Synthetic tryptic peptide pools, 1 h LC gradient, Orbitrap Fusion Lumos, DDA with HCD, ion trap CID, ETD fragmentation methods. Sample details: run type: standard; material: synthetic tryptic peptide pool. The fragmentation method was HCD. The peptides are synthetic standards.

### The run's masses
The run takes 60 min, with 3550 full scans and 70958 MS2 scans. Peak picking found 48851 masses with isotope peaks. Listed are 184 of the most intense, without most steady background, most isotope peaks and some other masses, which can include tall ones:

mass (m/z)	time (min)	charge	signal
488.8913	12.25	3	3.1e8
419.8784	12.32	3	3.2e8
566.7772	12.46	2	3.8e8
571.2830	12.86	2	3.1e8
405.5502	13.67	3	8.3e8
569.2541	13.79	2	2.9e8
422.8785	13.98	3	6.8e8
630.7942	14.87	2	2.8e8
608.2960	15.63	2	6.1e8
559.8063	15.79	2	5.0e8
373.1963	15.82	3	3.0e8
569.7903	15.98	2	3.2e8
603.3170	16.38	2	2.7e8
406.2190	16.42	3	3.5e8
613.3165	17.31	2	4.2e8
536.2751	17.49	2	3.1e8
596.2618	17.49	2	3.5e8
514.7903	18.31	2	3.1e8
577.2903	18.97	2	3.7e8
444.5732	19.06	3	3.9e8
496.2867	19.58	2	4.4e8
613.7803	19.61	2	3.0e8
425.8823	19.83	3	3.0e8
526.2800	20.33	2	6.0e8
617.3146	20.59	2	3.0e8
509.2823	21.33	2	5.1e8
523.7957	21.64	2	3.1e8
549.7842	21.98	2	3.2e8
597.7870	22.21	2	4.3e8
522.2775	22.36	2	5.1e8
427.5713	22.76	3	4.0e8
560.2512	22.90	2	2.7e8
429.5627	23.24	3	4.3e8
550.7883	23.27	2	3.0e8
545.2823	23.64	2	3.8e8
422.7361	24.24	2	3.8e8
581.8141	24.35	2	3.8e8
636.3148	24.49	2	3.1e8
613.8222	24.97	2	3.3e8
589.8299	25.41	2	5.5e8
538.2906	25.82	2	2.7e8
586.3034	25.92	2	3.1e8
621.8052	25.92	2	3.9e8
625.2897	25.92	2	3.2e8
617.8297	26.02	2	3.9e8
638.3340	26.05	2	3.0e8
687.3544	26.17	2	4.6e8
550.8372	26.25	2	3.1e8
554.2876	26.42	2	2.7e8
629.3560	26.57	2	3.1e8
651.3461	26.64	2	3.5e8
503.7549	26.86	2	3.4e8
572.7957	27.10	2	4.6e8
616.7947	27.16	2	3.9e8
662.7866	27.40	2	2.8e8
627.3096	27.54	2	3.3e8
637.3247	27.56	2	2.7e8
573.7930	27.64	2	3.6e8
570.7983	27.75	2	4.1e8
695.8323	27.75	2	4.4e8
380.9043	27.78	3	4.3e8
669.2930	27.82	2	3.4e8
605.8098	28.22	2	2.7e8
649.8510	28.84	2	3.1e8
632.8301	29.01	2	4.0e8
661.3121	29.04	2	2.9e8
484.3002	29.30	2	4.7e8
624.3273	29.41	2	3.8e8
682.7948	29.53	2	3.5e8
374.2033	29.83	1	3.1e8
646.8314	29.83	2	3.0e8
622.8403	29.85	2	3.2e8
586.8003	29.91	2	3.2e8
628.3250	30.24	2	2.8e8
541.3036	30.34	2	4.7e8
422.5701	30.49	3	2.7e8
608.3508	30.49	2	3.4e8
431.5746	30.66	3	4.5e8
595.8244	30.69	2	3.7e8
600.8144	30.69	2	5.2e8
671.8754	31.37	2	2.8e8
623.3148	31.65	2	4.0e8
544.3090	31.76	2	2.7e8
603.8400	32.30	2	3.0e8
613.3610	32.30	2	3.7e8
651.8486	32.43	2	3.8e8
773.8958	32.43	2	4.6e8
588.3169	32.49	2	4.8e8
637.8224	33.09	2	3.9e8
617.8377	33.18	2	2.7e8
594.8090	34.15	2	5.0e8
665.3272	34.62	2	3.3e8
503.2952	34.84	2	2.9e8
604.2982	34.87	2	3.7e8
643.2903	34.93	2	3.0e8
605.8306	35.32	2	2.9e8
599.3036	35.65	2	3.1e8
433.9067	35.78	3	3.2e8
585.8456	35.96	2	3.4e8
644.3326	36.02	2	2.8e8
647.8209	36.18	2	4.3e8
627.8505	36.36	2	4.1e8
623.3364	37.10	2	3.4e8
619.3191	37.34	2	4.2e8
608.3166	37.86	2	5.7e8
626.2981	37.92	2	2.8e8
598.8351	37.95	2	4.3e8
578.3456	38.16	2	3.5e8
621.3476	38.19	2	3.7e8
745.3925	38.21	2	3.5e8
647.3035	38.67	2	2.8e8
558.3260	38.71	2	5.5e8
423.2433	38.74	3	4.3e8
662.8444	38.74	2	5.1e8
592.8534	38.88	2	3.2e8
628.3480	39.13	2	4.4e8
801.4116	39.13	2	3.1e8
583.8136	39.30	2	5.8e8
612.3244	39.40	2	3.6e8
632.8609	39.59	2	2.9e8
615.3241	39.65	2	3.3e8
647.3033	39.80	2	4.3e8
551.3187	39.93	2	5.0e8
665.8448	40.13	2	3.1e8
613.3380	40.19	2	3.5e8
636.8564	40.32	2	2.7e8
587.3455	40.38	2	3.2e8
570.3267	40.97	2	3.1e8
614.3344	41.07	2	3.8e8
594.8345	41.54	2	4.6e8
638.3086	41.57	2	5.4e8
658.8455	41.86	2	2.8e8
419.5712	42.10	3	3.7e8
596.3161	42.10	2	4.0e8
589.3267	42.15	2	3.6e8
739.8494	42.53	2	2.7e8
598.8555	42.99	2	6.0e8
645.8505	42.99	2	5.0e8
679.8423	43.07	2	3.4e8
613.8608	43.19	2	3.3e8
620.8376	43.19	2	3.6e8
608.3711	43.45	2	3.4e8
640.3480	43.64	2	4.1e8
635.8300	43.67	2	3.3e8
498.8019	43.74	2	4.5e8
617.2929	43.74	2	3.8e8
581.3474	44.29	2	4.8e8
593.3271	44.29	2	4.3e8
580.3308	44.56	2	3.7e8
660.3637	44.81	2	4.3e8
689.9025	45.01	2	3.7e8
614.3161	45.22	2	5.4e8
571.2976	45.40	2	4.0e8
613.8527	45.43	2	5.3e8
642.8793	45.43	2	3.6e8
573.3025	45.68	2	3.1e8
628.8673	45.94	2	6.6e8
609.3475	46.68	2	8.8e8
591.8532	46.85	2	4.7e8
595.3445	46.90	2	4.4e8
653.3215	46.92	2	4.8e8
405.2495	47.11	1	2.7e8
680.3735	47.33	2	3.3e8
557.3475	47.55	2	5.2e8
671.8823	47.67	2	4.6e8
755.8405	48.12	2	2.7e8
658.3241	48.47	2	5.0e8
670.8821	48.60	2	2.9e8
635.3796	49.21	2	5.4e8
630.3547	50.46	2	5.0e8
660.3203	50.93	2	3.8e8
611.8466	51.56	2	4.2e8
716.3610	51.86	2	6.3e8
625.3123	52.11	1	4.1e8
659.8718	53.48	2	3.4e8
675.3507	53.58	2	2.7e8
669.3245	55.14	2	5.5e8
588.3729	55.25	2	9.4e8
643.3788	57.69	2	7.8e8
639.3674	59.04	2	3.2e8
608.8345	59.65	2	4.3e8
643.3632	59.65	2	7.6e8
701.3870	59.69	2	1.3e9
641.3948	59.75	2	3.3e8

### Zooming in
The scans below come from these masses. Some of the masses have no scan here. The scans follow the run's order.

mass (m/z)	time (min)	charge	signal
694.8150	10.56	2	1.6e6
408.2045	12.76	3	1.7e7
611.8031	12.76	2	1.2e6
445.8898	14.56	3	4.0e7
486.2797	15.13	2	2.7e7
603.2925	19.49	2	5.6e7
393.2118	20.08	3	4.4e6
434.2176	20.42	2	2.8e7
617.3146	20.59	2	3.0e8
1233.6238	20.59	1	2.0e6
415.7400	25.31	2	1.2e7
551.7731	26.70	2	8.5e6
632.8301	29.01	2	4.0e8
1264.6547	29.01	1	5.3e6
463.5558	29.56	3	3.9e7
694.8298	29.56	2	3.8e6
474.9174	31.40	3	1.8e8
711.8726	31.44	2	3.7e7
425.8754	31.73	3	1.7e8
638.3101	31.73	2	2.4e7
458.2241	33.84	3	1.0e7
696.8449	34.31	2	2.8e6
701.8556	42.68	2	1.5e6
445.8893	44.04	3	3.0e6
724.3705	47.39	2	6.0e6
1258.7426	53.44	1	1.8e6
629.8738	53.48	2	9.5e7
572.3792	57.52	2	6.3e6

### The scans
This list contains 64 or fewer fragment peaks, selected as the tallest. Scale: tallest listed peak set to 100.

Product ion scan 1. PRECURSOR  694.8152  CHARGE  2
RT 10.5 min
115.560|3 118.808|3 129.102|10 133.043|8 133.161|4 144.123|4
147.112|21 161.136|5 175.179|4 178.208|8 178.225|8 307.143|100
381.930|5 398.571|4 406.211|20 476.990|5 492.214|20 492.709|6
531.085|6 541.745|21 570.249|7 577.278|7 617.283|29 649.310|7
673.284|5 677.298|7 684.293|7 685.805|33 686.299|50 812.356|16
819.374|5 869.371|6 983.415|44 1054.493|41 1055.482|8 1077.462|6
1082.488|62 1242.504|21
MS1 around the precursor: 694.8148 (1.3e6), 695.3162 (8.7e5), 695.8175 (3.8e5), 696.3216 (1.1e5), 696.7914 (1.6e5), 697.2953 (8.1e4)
Possible sequences: {"(+26.02)-EREENQGNVC(+57.02)K": "moderate, 75%"}
Peak annotations:
ion	m/z
y1-H2O	129.102
immonium C(cam)	133.043
y1	147.112
y2	307.143
y3	406.211
b8^2+	492.214
b8^2+ isotope	492.709
b9^2+	541.745
b4	570.249
y5	577.278
y10^2+	617.283
b5	684.293
precursor-H2O^2+	685.805
precursor-NH3^2+	686.299
b6	812.356
y7	819.374
b7	869.371
b8	983.415
a9	1054.493
a9 isotope	1055.482
y9	1077.462
b9	1082.488
b10	1242.504

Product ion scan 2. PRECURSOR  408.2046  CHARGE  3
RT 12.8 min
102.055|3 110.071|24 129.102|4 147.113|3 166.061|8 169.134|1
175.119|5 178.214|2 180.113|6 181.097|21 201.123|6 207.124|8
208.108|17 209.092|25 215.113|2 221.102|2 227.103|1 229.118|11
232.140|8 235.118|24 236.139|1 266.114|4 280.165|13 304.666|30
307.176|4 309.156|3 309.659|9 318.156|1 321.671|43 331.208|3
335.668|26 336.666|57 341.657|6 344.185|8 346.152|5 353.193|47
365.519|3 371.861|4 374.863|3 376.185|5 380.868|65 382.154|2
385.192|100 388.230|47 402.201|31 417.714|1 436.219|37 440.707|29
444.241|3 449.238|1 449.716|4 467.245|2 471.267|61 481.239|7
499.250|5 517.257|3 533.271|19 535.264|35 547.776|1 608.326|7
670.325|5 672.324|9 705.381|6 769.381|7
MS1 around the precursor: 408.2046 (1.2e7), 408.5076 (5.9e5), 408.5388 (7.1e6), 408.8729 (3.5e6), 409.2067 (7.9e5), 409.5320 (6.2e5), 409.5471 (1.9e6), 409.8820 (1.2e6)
Possible sequences: {"QPVEPHM(+15.99)GVGR": "very strong, 99%"}
Peak annotations:
ion	m/z
immonium E	102.055
immonium H	110.071
y1	175.119
internal-VE-CO	201.123
internal-PH-CO	207.124
b2-H2O	208.108
b2-NH3	209.092
y2-NH3	215.113
internal-EP	227.103
internal-VE	229.118
y2	232.140
internal-PH	235.118
y6-CH4SO^2+	304.666
b3-H2O	307.176
y3	331.208
b6-H2O^2+	335.668
y6^2+	336.666
y7-CH4SO^2+	353.193
y10^3+	365.519
internal-PHM(+15.99)	382.154
y7^2+	385.192
y4	388.230
precursor-H2O^3+	402.201
y8-CH4SO^2+	417.714
b4-H2O	436.219
y8-H2O^2+	440.707
y8^2+	449.716
y9-CH4SO^2+	467.245
y5-CH4SO	471.267
y9^2+	499.250
b5-H2O	533.271
y5	535.264
y10^2+	547.776
y6-CH4SO	608.326
b6-H2O	670.325
y6	672.324
y7-CH4SO	705.381
y7	769.381

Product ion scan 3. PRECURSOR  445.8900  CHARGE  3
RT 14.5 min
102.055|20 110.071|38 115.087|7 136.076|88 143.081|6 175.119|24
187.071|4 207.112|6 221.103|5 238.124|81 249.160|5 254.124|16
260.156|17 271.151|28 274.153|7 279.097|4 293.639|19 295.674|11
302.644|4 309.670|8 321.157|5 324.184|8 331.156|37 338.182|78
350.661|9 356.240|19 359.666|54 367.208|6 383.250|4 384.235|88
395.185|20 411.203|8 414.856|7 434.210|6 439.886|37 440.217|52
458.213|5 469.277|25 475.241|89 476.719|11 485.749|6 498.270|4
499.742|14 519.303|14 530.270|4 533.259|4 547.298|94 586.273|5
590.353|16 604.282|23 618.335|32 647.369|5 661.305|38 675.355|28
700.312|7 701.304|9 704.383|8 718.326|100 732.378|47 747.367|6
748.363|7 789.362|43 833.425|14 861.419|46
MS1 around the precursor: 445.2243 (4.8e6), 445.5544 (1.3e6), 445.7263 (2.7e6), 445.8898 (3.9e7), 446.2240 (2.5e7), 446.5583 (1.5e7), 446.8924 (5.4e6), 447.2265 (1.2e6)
Possible sequences: {"NRIYAGGEHYR": "very strong, 99%"}
Peak annotations:
ion	m/z
immonium E	102.055
immonium H	110.071
y1	175.119
internal-GE	187.071
y3^2+	238.124
b2-NH3	254.124
b2	271.151
b4^2+	274.153
y4-H2O^2+	293.639
y4^2+	302.644
b5^2+	309.670
y2-NH3	321.157
y5^2+	331.156
y2	338.182
y6-H2O^2+	350.661
a3	356.240
y6^2+	359.666
b3-NH3	367.208
b3	384.235
y7^2+	395.185
precursor-H2O^3+	439.886
precursor-NH3^3+	440.217
y3-NH3	458.213
y3	475.241
y8^2+	476.719
b9^2+	499.742
a4	519.303
b4-NH3	530.270
y9^2+	533.259
b4	547.298
y4-H2O	586.273
y4	604.282
b5	618.335
a6	647.369
y5	661.305
b6	675.355
y6-H2O	700.312
y6-NH3	701.304
a7	704.383
y6	718.326
b7	732.378
y7	789.362
a8	833.425
b8	861.419

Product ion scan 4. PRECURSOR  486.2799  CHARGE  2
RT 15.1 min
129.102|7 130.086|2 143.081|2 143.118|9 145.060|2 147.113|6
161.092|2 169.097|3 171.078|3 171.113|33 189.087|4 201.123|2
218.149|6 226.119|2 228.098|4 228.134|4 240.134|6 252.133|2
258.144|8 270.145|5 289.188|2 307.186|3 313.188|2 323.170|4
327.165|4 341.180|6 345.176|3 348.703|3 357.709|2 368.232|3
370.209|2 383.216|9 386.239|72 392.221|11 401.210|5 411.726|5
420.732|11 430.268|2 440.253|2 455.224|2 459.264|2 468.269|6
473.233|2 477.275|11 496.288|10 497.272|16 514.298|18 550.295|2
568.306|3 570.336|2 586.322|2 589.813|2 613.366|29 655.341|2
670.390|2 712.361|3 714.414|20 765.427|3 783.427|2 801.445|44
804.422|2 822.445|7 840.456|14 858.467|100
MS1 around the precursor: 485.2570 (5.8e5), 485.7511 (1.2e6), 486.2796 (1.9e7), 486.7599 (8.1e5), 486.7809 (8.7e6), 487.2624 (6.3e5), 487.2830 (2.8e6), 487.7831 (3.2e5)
Possible sequences: {"IGSTVQPAAK": "very strong, 99%"}
Peak annotations:
ion	m/z
y1-H2O	129.102
y1-NH3	130.086
internal-AA	143.081
a2	143.118
internal-GS	145.060
y1	147.113
internal-ST-CO	161.092
internal-PA	169.097
internal-ST-H2O	171.078
b2	171.113
internal-ST	189.087
y2-NH3	201.123
y2	218.149
internal-QP	226.119
internal-VQ	228.134
b3-H2O	240.134
b3	258.144
y3	289.188
y6^2+	307.186
b4-H2O	341.180
internal-GSTV	345.176
y7-H2O^2+	348.703
y7^2+	357.709
y4-H2O	368.232
y4	386.239
y8-H2O^2+	392.221
y9-H2O^2+	420.732
b5-H2O	440.253
precursor-H2O^2+	477.275
y5-NH3	497.272
y5	514.298
b6-H2O	568.306
b6	586.322
y6	613.366
y7	714.414
y8-H2O	783.427
y8	801.445
y9-H2O	840.456
y9	858.467

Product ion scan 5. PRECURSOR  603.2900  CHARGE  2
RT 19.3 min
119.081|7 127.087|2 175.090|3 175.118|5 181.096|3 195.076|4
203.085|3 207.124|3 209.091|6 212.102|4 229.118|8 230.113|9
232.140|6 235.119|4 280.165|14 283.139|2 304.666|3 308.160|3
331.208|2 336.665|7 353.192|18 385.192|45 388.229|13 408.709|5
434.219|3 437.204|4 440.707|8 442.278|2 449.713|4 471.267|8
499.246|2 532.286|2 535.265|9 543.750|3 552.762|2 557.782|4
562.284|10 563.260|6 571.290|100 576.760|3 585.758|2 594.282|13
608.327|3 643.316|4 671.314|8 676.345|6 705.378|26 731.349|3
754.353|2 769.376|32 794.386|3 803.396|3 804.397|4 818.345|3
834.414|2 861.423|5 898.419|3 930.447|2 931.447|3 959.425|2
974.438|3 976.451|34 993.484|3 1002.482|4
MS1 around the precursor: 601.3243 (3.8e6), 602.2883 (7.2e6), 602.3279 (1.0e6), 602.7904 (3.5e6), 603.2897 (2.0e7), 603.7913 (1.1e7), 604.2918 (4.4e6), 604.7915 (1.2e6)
Compared with scan 2, this peptide measures about 17.03 Da lighter. Recurring here: that scan's y3, y4, y5, y6^2+, y7, y7^2+, y8^2+ and y9^2+.
Possible sequences: {"(-17.03)-QPVEPHM(+15.99)GVGR": "very strong, 99%"}
Peak annotations:
ion	m/z
y1	175.118
a2	181.096
b2	209.091
y2	232.140
a3	280.165
y6-CH4SO^2+	304.666
b3	308.160
y3	331.208
y6^2+	336.665
y7-CH4SO^2+	353.192
y7^2+	385.192
y4	388.229
b4	437.204
y8-H2O^2+	440.707
y8^2+	449.713
y5-CH4SO	471.267
y9^2+	499.246
y5	535.265
precursor-CH4SO^2+	571.290
precursor-H2O^2+	594.282
y6-CH4SO	608.327
a6	643.316
b6	671.314
y7-CH4SO	705.378
b7-CH4SO	754.353
y7	769.376
b7	818.345
y8-CH4SO	834.414
y8	898.419
b9	974.438

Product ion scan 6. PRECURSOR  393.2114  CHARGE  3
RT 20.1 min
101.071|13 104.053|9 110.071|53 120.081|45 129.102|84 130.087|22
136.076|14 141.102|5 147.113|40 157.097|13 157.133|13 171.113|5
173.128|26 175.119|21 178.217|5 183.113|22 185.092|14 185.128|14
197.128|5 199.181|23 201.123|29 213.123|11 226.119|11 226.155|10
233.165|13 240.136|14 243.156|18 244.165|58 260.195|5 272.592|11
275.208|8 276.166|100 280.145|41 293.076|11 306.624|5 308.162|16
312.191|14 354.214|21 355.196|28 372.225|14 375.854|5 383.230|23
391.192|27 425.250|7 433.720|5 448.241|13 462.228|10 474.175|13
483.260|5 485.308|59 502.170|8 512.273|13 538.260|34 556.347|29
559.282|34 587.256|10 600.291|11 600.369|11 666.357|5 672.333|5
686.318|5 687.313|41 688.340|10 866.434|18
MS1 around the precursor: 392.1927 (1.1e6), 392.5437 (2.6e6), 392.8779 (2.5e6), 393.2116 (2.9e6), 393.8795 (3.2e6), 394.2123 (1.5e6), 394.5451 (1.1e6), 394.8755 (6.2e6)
Possible sequences: {"AHRTTEVAHR": "weak, 45%", "SLMNSTINGIK": "very weak, 15%"}
The fragments do not clearly separate these candidates.
Peak annotations (best match):
ion	m/z
immonium H	110.071
y1	175.119
b3^2+	183.113
y3	383.230
b8^2+	433.720
b4-H2O	448.241
b8	866.434

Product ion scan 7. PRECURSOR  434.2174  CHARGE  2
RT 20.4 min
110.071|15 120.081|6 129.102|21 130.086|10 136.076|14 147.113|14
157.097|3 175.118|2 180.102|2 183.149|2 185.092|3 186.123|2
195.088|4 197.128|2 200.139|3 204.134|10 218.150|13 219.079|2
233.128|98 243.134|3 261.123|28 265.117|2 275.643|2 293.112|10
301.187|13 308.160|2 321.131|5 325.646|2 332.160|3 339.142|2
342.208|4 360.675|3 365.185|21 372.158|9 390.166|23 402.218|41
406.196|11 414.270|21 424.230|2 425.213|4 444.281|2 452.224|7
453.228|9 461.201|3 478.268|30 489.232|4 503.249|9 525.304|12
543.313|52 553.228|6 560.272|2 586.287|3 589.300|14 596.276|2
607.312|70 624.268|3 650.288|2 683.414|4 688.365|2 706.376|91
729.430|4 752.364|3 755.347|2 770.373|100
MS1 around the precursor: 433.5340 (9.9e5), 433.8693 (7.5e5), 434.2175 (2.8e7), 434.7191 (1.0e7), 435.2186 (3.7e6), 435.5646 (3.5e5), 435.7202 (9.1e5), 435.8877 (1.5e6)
Possible sequences: {"PYELM(+15.99)AK": "very strong, 99%"}
Peak annotations:
ion	m/z
y1-H2O	129.102
y1-NH3	130.086
immonium Y	136.076
y1	147.113
y2-H2O	200.139
y2	218.150
internal-M(+15.99)A	219.079
a2	233.128
internal-EL	243.134
b2	261.123
internal-YE-CO	265.117
internal-YE	293.112
y3-CH4SO	301.187
internal-LM(+15.99)A	332.160
y3	365.185
b3-H2O	372.158
b3	390.166
precursor-CH4SO^2+	402.218
internal-YEL	406.196
y4-CH4SO	414.270
precursor-H2O^2+	425.213
internal-ELM(+15.99)A	461.201
y4	478.268
b4	503.249
y5-CH4SO	543.313
internal-YELM(+15.99)	553.228
b5-CH4SO	586.287
y5-H2O	589.300
y5	607.312
b5	650.288
y6-CH4SO	706.376
y6-H2O	752.364
y6	770.373

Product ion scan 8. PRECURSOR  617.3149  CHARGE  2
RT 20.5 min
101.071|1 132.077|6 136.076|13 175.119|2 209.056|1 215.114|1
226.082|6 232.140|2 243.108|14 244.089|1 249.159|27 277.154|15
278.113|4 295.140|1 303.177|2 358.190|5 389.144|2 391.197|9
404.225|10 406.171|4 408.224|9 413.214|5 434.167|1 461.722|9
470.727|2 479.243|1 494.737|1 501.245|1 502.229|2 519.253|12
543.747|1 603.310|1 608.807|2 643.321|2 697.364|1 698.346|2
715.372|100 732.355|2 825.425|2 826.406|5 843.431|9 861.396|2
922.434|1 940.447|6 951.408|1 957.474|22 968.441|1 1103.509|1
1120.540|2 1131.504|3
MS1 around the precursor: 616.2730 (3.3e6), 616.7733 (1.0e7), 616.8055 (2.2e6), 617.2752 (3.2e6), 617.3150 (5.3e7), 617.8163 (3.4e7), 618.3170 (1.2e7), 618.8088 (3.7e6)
Possible sequences: {"LYNQPVDTAGR": "very strong, 99%"}
Peak annotations:
ion	m/z
immonium Q	101.071
immonium Y	136.076
y1	175.119
y2-NH3	215.114
y2	232.140
internal-NQ	243.108
a2	249.159
b2	277.154
internal-YN	278.113
y3	303.177
y7^2+	358.190
b3	391.197
y4	404.225
internal-YNQ	406.171
y8-H2O^2+	413.214
y9-NH3^2+	470.727
y9^2+	479.243
b4-H2O	501.245
b4-NH3	502.229
b4	519.253
precursor-NH3^2+	608.807
b6-H2O	697.364
b6-NH3	698.346
b6	715.372
y8-H2O	825.425
y8-NH3	826.406
y8	843.431
y9-NH3	940.447
y9	957.474
y10-NH3	1103.509
y10	1120.540
Apparently also in the isolation window: GADQEEDEALR/2 at m/z 616.77, with b3 244.089, y5 603.310, y6 732.355, y7 861.396

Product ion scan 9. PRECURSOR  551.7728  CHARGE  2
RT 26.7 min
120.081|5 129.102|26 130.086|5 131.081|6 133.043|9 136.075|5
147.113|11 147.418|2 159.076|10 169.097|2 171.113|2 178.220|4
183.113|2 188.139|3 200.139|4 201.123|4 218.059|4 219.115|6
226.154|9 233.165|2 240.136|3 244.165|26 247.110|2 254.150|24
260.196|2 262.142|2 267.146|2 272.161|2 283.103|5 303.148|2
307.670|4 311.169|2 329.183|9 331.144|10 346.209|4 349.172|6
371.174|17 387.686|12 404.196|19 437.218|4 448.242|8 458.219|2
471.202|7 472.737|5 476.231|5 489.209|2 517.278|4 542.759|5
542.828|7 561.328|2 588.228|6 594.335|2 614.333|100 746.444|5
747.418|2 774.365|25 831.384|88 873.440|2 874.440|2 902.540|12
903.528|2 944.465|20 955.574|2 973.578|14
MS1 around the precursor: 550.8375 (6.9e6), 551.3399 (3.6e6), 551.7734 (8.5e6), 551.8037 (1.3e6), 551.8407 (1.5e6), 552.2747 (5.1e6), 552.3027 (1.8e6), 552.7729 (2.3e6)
Possible sequences: {"GTLGC(+57.02)PLC(+57.02)PK": "very strong, 99%"}
Peak annotations:
ion	m/z
y1-H2O	129.102
y1-NH3	130.086
a2	131.081
immonium C(cam)	133.043
y1	147.113
b2	159.076
internal-LG	171.113
internal-GC(+57.02)	218.059
y2-H2O	226.154
y2	244.165
b3-H2O	254.150
b3	272.161
y5^2+	307.670
b4-H2O	311.169
b4	329.183
internal-LGC(+57.02)	331.144
internal-C(+57.02)PL	371.174
y6^2+	387.686
y3	404.196
b5-H2O	471.202
y8^2+	472.737
b5	489.209
y4	517.278
y5	614.333
y6	774.365
y7	831.384
y8	944.465

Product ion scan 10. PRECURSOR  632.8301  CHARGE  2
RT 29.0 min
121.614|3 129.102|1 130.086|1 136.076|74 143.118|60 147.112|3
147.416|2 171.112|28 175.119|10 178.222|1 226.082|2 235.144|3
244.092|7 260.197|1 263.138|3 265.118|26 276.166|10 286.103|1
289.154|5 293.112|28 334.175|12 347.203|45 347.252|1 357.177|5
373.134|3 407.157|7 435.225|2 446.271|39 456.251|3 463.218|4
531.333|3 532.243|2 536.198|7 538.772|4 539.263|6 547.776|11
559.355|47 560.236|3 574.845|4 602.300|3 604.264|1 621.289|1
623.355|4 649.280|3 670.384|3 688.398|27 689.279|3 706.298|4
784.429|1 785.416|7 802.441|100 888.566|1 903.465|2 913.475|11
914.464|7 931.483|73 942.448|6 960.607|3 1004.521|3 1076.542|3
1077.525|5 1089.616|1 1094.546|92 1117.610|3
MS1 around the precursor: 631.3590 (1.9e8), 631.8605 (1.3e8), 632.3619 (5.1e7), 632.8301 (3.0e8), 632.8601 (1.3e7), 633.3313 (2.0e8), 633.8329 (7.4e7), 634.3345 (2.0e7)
Possible sequences: {"AVYENELVATR": "very strong, 99%"}
Peak annotations:
ion	m/z
immonium Y	136.076
a2	143.118
b2	171.112
y1	175.119
internal-EN-H2O	226.082
internal-VY-CO	235.144
internal-EN	244.092
internal-VY	263.138
internal-YE-CO	265.118
y2	276.166
internal-YE	293.112
b3	334.175
y3	347.203
internal-NEL	357.177
internal-ENE	373.134
internal-YEN	407.157
a4	435.225
y4	446.271
internal-NELV	456.251
b4	463.218
internal-YENE	536.198
y9-H2O^2+	538.772
y9-NH3^2+	539.263
y9^2+	547.776
y5	559.355
b5-NH3	560.236
y6-H2O	670.384
y6	688.398
b6-NH3	689.279
b6	706.298
y7-H2O	784.429
y7-NH3	785.416
y7	802.441
y8-H2O	913.475
y8-NH3	914.464
y8	931.483
y9-H2O	1076.542
y9-NH3	1077.525
y9	1094.546

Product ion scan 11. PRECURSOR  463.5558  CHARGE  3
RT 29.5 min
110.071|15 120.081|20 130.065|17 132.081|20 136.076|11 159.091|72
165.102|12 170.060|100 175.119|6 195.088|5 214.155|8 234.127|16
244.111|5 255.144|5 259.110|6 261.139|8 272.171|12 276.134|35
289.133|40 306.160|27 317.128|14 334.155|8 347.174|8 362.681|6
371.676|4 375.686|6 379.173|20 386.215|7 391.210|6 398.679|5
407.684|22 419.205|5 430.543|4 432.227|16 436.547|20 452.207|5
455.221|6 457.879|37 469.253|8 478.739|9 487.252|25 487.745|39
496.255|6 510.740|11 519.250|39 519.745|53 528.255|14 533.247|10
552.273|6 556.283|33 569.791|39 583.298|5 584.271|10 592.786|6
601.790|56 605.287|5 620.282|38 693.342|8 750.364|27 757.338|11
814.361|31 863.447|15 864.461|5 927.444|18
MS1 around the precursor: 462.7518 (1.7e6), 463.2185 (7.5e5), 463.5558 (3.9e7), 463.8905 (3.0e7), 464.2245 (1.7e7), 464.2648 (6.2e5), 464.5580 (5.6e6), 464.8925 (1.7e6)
Possible sequences: {"WFQLGHSM(+15.99)NPR": "very strong, 99%"}
Peak annotations:
ion	m/z
immonium H	110.071
immonium F	120.081
immonium W	159.091
y1	175.119
internal-GH	195.088
y2-NH3	255.144
y2	272.171
internal-FQ	276.134
a2	306.160
b2	334.155
y6-CH4SO^2+	347.174
y7-CH4SO^2+	375.686
y6^2+	379.173
y3	386.215
y7-H2O^2+	398.679
y7^2+	407.684
y8-H2O^2+	455.221
precursor-NH3^3+	457.879
y4-CH4SO	469.253
y9-CH4SO^2+	496.255
y9-H2O^2+	519.250
y9-NH3^2+	519.745
y9^2+	528.255
y4	533.247
y5-CH4SO	556.283
y10-CH4SO^2+	569.791
y10-H2O^2+	592.786
y10^2+	601.790
y5	620.282
y6-CH4SO	693.342
y7-CH4SO	750.364
y6	757.338
y7	814.361
y8-CH4SO	863.447
y8-CH4SO isotope	864.461
y8	927.444

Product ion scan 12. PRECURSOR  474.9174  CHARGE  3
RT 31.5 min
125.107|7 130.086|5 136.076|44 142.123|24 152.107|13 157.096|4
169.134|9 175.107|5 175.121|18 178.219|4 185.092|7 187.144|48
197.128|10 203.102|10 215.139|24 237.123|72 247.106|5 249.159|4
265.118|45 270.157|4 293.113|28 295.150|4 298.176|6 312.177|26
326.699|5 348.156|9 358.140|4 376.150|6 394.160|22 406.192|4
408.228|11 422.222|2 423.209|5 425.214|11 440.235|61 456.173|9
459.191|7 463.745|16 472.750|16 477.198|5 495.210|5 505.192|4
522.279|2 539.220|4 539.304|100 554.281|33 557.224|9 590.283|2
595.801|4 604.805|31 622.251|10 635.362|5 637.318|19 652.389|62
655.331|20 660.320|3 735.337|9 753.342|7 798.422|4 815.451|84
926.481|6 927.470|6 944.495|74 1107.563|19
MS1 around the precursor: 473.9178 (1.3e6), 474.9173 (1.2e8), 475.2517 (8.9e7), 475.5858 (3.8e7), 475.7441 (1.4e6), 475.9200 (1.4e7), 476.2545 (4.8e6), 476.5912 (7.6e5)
Possible sequences: {"LTTYEYIVQHR": "very strong, 99%"}
Peak annotations:
ion	m/z
immonium Y	136.076
internal-TT-CO	175.107
y1	175.121
internal-TT-H2O	185.092
a2	187.144
b2-H2O	197.128
internal-TT	203.102
b2	215.139
internal-TY-CO	237.123
internal-TY-H2O	247.106
internal-TY	265.118
y4^2+	270.157
internal-YE	293.113
y2-NH3	295.150
b3-H2O	298.176
y2	312.177
y5^2+	326.699
internal-TYE-H2O	376.150
internal-TYE	394.160
internal-EYI	406.192
y6^2+	408.228
y3-H2O	422.222
y3-NH3	423.209
y3	440.235
internal-YEY	456.173
y7-H2O^2+	463.745
y7^2+	472.750
internal-TTYE	495.210
y4-NH3	522.279
y4	539.304
y8^2+	554.281
internal-TYEY	557.224
b5-H2O	590.283
y9-H2O^2+	595.801
y9^2+	604.805
y5-NH3	635.362
y5	652.389
y10^2+	655.331
b6-H2O	753.342
y6-NH3	798.422
y6	815.451
y7-H2O	926.481
y7-NH3	927.470
y7	944.495
y8	1107.563

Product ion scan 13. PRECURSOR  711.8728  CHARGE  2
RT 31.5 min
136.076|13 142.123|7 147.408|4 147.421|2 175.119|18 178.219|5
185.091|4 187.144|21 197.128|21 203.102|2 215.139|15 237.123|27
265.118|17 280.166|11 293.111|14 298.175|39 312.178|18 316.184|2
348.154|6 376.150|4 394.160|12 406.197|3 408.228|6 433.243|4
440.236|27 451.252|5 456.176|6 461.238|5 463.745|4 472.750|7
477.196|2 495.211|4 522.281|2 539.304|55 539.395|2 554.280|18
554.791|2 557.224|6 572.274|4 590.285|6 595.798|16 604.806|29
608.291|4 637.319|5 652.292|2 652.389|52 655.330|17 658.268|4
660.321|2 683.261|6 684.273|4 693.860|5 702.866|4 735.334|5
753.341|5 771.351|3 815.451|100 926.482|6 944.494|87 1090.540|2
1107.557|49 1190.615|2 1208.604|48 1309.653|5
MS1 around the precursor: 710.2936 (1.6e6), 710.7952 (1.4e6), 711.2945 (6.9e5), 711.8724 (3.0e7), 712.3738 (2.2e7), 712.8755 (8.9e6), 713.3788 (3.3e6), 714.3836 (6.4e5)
The same neutral mass as scan 12, at another charge and at about the same time. Shared peaks include that scan's y6, y6^2+, y7, y7^2+, y8, y8^2+, y9^2+ and y10^2+.
Possible sequences: {"LTTYEYIVQHR": "very strong, 99%"}
Peak annotations:
ion	m/z
immonium Y	136.076
y1	175.119
internal-TT-H2O	185.091
a2	187.144
b2-H2O	197.128
internal-TT	203.102
b2	215.139
internal-TY-CO	237.123
internal-TY	265.118
internal-YE	293.111
b3-H2O	298.175
y2	312.178
b3	316.184
internal-TYE-H2O	376.150
internal-TYE	394.160
internal-EYI	406.197
y6^2+	408.228
y3	440.236
internal-YEY	456.176
b4-H2O	461.238
y7-H2O^2+	463.745
y7^2+	472.750
internal-TTYE	495.211
y4-NH3	522.281
y4	539.304
y8^2+	554.280
y8^2+ isotope	554.791
internal-TYEY	557.224
b5-H2O	590.285
y9-H2O^2+	595.798
y9^2+	604.806
b5	608.291
y5	652.389
y10^2+	655.330
precursor-H2O^2+	702.866
b6-H2O	753.341
b6	771.351
y6	815.451
y7-H2O	926.482
y7	944.494
y8-NH3	1090.540
y8	1107.557
y9	1208.604
y10	1309.653

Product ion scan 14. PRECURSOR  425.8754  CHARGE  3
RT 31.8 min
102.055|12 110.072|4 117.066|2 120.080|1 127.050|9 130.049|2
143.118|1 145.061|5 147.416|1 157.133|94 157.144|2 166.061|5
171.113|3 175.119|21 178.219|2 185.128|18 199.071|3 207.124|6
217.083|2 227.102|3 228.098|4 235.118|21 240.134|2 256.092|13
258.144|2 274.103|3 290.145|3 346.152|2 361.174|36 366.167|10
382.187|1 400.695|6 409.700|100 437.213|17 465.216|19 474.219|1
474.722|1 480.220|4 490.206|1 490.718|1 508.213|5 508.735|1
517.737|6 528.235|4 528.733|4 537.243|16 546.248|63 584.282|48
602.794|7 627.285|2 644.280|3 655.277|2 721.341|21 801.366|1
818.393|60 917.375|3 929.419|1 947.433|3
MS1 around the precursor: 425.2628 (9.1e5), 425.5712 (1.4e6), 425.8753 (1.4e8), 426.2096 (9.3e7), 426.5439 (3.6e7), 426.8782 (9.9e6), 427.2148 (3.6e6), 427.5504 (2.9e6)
Possible sequences: {"ALGSEPHFFDR": "very strong, 99%"}
Peak annotations:
ion	m/z
immonium E	102.055
immonium H	110.072
internal-GS-CO	117.066
immonium F	120.080
internal-GS-H2O	127.050
internal-LG-CO	143.118
internal-GS	145.061
a2	157.133
internal-LG	171.113
y1	175.119
b2	185.128
internal-SE-H2O	199.071
internal-PH-CO	207.124
internal-SE	217.083
internal-EP	227.102
internal-PH	235.118
internal-LGS-H2O	240.134
internal-GSE-H2O	256.092
internal-LGS	258.144
internal-GSE	274.103
y2	290.145
y5^2+	361.174
internal-PHF	382.187
y6-H2O^2+	400.695
y6^2+	409.700
y3	437.213
y7-H2O^2+	465.216
y7^2+	474.219
y7^2+ isotope	474.722
y8-H2O^2+	508.735
y8^2+	517.737
y9-H2O^2+	537.243
y9^2+	546.248
y4	584.282
y10^2+	602.794
internal-PHFFD	644.280
y5	721.341
y6-NH3	801.366
y6	818.393
y7-H2O	929.419
y7	947.433

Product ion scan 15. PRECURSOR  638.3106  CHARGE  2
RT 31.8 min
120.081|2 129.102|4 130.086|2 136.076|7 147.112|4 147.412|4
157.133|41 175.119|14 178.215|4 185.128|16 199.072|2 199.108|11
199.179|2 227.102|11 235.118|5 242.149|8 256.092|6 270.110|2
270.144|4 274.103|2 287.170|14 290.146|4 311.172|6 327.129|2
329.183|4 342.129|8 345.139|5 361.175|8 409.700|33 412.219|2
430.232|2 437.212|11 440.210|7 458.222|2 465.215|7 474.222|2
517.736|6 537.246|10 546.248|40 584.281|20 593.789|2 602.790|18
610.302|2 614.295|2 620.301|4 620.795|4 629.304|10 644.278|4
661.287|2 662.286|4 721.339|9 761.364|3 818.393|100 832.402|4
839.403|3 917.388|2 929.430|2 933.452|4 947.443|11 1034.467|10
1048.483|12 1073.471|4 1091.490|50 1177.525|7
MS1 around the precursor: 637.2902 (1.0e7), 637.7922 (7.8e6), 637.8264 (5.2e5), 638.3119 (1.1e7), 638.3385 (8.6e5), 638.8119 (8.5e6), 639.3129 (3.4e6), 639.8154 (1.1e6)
The same neutral mass as scan 14, in a different charge state and at about the same time. Recurring here: scan 14's y5^2+, y6, y6^2+, y7, y7^2+, y8^2+, y9^2+ and y10^2+.
Possible sequences: {"ALGSEPHFFDR": "very strong, 99%"}
Peak annotations:
ion	m/z
immonium F	120.081
a2	157.133
y1	175.119
b2	185.128
internal-EP-CO	199.108
internal-EP	227.102
internal-PH	235.118
b3	242.149
internal-GSE-H2O	256.092
internal-GSE	274.103
y2	290.146
b4-H2O	311.172
b4	329.183
y5^2+	361.175
y6^2+	409.700
a5	430.232
y3	437.212
b5-H2O	440.210
b5	458.222
y7-H2O^2+	465.215
y7^2+	474.222
y8^2+	517.736
y9^2+	546.248
y4	584.281
y10-H2O^2+	593.789
y10^2+	602.790
precursor-H2O^2+	629.304
internal-PHFFD	644.278
y5	721.339
y6	818.393
b8	839.403
y7-H2O	929.430
y7	947.443
y8	1034.467
y9-H2O	1073.471
y9	1091.490

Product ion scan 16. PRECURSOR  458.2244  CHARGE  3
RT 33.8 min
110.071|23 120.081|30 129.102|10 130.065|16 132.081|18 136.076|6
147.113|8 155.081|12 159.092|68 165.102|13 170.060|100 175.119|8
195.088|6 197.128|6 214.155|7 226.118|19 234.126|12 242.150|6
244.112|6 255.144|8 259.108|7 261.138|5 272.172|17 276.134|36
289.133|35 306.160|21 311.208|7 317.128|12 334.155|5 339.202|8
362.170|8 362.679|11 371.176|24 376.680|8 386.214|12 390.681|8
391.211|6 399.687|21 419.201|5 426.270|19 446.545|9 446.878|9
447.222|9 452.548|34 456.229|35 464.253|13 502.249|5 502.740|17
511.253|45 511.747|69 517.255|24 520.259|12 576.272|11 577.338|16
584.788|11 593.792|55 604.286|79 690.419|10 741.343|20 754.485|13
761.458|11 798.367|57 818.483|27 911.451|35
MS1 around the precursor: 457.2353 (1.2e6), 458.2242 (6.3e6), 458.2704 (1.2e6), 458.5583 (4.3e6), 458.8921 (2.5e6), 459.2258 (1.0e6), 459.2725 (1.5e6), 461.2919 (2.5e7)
Against scan 11, the neutral mass is about 15.99 Da lighter. The peaks in common include scan 11's b2, y1, y2 and y3. Moved by the same mass, divided by the ion's charge: scan 11's y4 to 517.255, y5 to 604.286, y6 to 741.343, y6^2+ to 371.176, y7 to 798.367.
Possible sequences: {"WFQLGHSMNPR": "very strong, 99%"}
Peak annotations:
ion	m/z
immonium H	110.071
immonium F	120.081
immonium W	159.092
y1	175.119
internal-GH	195.088
internal-QL-CO	214.155
internal-QL	242.150
y2-NH3	255.144
y2	272.172
internal-FQ	276.134
a2	306.160
b2	334.155
y6-H2O^2+	362.170
y6^2+	371.176
b6-NH3^2+	376.680
y3	386.214
y7-H2O^2+	390.681
y7^2+	399.687
y8-H2O^2+	447.222
precursor-NH3^3+	452.548
y8^2+	456.229
y9-H2O^2+	511.253
y9-NH3^2+	511.747
y4	517.255
y9^2+	520.259
y10-H2O^2+	584.788
y10^2+	593.792
y5	604.286
y6	741.343
y7	798.367
y8	911.451

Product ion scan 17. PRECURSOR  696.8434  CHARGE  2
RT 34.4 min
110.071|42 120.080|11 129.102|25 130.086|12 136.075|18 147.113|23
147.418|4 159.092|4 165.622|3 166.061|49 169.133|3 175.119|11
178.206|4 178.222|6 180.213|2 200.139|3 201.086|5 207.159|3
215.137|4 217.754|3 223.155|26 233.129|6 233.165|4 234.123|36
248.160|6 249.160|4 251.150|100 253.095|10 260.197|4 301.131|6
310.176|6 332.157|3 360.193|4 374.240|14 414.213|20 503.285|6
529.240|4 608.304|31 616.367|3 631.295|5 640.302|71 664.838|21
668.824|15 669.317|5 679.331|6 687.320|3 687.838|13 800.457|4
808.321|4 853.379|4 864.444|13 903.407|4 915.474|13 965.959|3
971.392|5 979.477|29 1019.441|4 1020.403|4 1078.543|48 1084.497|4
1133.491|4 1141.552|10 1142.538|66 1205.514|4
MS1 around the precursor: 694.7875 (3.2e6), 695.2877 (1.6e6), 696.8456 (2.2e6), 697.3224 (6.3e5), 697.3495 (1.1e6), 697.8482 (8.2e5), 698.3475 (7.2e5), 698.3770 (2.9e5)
Possible sequences: {"IHYDTM(+15.99)IENLK": "very strong, 99%"}
Peak annotations:
ion	m/z
immonium H	110.071
y1-H2O	129.102
y1-NH3	130.086
immonium Y	136.075
y1	147.113
a2	223.155
b2	251.150
y2	260.197
internal-HY	301.131
y3	374.240
b3	414.213
y4	503.285
b4	529.240
y10-CH4SO^2+	608.304
y5	616.367
y10-H2O^2+	631.295
y10^2+	640.302
precursor-CH4SO^2+	664.838
precursor-H2O^2+	687.838
y7-CH4SO	800.457
y7	864.444
y8-CH4SO	915.474
y8	979.477
b8	1019.441
y9-CH4SO	1078.543
b9	1133.491
y9	1142.538

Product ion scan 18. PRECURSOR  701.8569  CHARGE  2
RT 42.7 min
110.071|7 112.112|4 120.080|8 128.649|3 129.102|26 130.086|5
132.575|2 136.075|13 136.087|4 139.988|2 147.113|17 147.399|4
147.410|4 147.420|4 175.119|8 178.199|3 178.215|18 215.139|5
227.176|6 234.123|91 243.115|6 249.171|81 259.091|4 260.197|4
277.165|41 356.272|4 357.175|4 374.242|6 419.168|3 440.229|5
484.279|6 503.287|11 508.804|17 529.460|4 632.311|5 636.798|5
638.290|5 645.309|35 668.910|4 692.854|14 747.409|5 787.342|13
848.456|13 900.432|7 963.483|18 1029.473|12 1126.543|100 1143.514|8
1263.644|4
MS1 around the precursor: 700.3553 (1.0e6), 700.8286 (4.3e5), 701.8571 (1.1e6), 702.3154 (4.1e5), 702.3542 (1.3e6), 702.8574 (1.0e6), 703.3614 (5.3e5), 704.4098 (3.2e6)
Compared with scan 17, the neutral mass is about 10.03 Da heavier. Recurring here: that scan's y1, y2, y3 and y4. Shifted by that mass: scan 17's b8 to 1029.473, b9 to 1143.514.
Possible sequences: {"(+26.02)-IHYDTMIENLK": "strong, 85%"}
Peak annotations:
ion	m/z
immonium H	110.071
a1	112.112
y1-H2O	129.102
y1-NH3	130.086
immonium Y	136.075
y1	147.113
a2	249.171
y2	260.197
b2	277.165
internal-IEN	357.175
y3	374.242
b3	440.229
y4	503.287
y10^2+	632.311
b5-H2O	638.290
precursor-H2O^2+	692.854
y6	747.409
b6	787.342
y7	848.456
b7	900.432
y8	963.483
b8	1029.473
y9	1126.543
b9	1143.514

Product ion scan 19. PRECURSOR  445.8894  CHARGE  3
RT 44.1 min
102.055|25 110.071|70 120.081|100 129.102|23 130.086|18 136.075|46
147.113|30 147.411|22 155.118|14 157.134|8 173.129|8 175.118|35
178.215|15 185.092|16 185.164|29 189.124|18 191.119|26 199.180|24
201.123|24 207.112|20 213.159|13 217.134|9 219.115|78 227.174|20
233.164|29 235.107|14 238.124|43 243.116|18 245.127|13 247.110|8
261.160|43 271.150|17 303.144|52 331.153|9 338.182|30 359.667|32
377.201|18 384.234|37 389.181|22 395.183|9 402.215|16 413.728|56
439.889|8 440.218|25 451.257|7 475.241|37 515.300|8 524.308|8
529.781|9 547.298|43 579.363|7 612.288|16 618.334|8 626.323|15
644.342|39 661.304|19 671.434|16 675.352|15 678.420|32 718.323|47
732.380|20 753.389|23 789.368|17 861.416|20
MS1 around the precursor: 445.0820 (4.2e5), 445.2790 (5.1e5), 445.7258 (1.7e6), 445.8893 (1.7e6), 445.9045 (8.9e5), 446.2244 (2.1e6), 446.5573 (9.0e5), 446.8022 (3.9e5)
Same precursor as scan 3, but 30 min later. The peaks in common include that scan's y3, y3^2+, y5, y5^2+, y6, y6^2+, y7 and y7^2+.
Possible sequences: {"NRIYAGGEHYR": "very strong, 99%"}
Peak annotations:
ion	m/z
immonium E	102.055
immonium H	110.071
b2^2+	136.075
y1	175.118
y3^2+	238.124
b2	271.150
y5^2+	331.153
y2	338.182
y6^2+	359.667
b3	384.234
y7^2+	395.183
precursor-H2O^3+	439.889
precursor-NH3^3+	440.218
y3	475.241
b4	547.298
b5	618.334
y5	661.304
b6	675.352
y6	718.323
b7	732.380
y7	789.368
b8	861.416

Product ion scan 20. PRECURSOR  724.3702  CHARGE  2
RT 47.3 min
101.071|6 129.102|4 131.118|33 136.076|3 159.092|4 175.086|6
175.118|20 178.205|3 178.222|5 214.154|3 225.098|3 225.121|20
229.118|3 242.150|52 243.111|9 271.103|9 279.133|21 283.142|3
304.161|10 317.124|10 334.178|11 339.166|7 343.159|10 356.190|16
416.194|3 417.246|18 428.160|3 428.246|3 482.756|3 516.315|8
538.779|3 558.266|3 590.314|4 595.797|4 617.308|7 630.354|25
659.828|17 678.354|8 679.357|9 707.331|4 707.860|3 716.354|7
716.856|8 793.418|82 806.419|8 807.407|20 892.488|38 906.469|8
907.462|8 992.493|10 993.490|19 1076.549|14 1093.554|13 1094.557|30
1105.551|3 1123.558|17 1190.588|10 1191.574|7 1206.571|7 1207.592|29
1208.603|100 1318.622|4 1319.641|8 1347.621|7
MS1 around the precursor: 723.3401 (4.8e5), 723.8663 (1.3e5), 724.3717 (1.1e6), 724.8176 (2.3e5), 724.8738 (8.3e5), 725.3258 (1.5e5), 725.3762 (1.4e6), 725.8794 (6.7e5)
Possible sequences: unidentified

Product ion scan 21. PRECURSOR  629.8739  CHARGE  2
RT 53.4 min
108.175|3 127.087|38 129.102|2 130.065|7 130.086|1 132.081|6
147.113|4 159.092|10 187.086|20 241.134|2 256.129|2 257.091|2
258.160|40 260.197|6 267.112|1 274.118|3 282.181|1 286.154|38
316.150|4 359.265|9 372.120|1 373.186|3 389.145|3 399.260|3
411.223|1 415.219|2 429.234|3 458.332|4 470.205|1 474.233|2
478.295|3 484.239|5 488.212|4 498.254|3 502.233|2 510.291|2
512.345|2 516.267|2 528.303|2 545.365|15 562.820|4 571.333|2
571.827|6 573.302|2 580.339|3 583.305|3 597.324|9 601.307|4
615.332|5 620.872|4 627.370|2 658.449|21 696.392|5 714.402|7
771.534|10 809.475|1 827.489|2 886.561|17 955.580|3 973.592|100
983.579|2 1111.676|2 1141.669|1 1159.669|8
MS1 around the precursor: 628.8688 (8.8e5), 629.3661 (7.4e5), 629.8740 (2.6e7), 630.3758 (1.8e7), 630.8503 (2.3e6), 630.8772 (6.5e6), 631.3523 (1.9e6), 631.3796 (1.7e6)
Possible sequences: {"VWSDIISVVIK": "very strong, 99%"}
Peak annotations:
ion	m/z
y1-H2O	129.102
y1-NH3	130.086
y1	147.113
immonium W	159.092
a2	258.160
y2	260.197
internal-WS	274.118
b2	286.154
internal-SDI	316.150
y3	359.265
b3	373.186
internal-WSD	389.145
internal-ISVV	399.260
internal-SDII	429.234
y4	458.332
b4-H2O	470.205
y9-H2O^2+	478.295
b4	488.212
internal-WSDI	502.233
y5	545.365
y10-H2O^2+	571.333
y10-NH3^2+	571.827
y10^2+	580.339
precursor-H2O^2+	620.872
y6	658.449
y7	771.534
y8	886.561
y9-H2O	955.580
y9	973.592
y10-H2O	1141.669
y10	1159.669

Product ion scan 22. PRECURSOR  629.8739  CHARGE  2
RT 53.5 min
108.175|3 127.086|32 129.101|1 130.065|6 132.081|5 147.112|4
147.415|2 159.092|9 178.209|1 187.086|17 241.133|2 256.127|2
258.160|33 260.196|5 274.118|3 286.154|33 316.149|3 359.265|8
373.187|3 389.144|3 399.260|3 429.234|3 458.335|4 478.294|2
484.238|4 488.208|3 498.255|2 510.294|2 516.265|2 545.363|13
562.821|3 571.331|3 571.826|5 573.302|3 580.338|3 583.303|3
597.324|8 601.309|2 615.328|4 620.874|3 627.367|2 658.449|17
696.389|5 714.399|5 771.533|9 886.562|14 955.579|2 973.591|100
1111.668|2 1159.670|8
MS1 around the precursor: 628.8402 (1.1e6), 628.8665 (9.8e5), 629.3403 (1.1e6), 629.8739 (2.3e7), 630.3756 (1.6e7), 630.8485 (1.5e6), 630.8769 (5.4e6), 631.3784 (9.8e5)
Same precursor as scan 21 and at about the same time. The peaks in common include scan 21's y4, y5, y6, y7, y8, y9, y10 and y10^2+.
Possible sequences: {"VWSDIISVVIK": "very strong, 99%"}
Peak annotations:
ion	m/z
y1-H2O	129.101
y1	147.112
immonium W	159.092
a2	258.160
y2	260.196
internal-WS	274.118
b2	286.154
internal-SDI	316.149
y3	359.265
b3	373.187
internal-WSD	389.144
internal-ISVV	399.260
internal-SDII	429.234
y4	458.335
y9-H2O^2+	478.294
b4	488.208
y5	545.363
y10-H2O^2+	571.331
y10-NH3^2+	571.826
y10^2+	580.338
precursor-H2O^2+	620.874
y6	658.449
y7	771.533
y8	886.562
y9-H2O	955.579
y9	973.591
y10	1159.670

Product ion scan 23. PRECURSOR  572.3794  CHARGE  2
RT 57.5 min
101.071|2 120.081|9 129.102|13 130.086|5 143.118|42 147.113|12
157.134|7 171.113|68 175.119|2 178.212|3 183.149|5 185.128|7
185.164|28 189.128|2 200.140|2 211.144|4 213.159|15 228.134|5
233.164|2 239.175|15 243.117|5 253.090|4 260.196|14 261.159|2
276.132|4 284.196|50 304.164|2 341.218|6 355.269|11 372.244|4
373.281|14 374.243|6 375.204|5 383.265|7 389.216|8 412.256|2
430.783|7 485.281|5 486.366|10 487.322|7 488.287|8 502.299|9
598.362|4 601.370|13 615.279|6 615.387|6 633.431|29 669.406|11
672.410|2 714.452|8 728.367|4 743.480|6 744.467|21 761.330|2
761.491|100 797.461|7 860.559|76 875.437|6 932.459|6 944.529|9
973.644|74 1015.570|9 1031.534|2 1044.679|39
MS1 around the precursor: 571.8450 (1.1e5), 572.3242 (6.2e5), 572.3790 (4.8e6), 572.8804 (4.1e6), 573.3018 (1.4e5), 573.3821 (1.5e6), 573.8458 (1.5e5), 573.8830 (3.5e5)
Possible sequences: {"VPSVFKLLIK": "moderate, 80%"}
Peak annotations:
ion	m/z
immonium F	120.081
y1-H2O	129.102
y1-NH3	130.086
y1	147.113
y2	260.196
y3-H2O	355.269
y3	373.281
y4	486.366
y9	1044.679

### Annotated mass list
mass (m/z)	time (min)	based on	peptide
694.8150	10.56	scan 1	(+26.02)-EREENQGNVC(+57.02)K (uncertain)
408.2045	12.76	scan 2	QPVEPHM(+15.99)GVGR
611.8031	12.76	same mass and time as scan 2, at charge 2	QPVEPHM(+15.99)GVGR
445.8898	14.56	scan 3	NRIYAGGEHYR
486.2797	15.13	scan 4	IGSTVQPAAK
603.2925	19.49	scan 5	(-17.03)-QPVEPHM(+15.99)GVGR
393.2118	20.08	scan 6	AHRTTEVAHR (only a guess)
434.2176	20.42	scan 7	PYELM(+15.99)AK
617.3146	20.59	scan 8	LYNQPVDTAGR
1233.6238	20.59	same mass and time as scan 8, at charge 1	LYNQPVDTAGR
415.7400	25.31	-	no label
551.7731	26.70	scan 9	GTLGC(+57.02)PLC(+57.02)PK
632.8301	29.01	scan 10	AVYENELVATR
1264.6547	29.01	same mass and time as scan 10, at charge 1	AVYENELVATR
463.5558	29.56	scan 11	WFQLGHSM(+15.99)NPR
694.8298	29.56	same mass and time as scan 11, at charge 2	WFQLGHSM(+15.99)NPR
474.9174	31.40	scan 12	LTTYEYIVQHR
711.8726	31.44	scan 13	LTTYEYIVQHR
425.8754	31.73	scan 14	ALGSEPHFFDR
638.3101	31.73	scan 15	ALGSEPHFFDR
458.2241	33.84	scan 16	WFQLGHSMNPR
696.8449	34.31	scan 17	IHYDTM(+15.99)IENLK
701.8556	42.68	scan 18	(+26.02)-IHYDTMIENLK
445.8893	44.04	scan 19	NRIYAGGEHYR
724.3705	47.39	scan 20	no label
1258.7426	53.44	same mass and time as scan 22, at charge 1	VWSDIISVVIK
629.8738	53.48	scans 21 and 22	VWSDIISVVIK
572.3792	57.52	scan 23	VPSVFKLLIK (uncertain)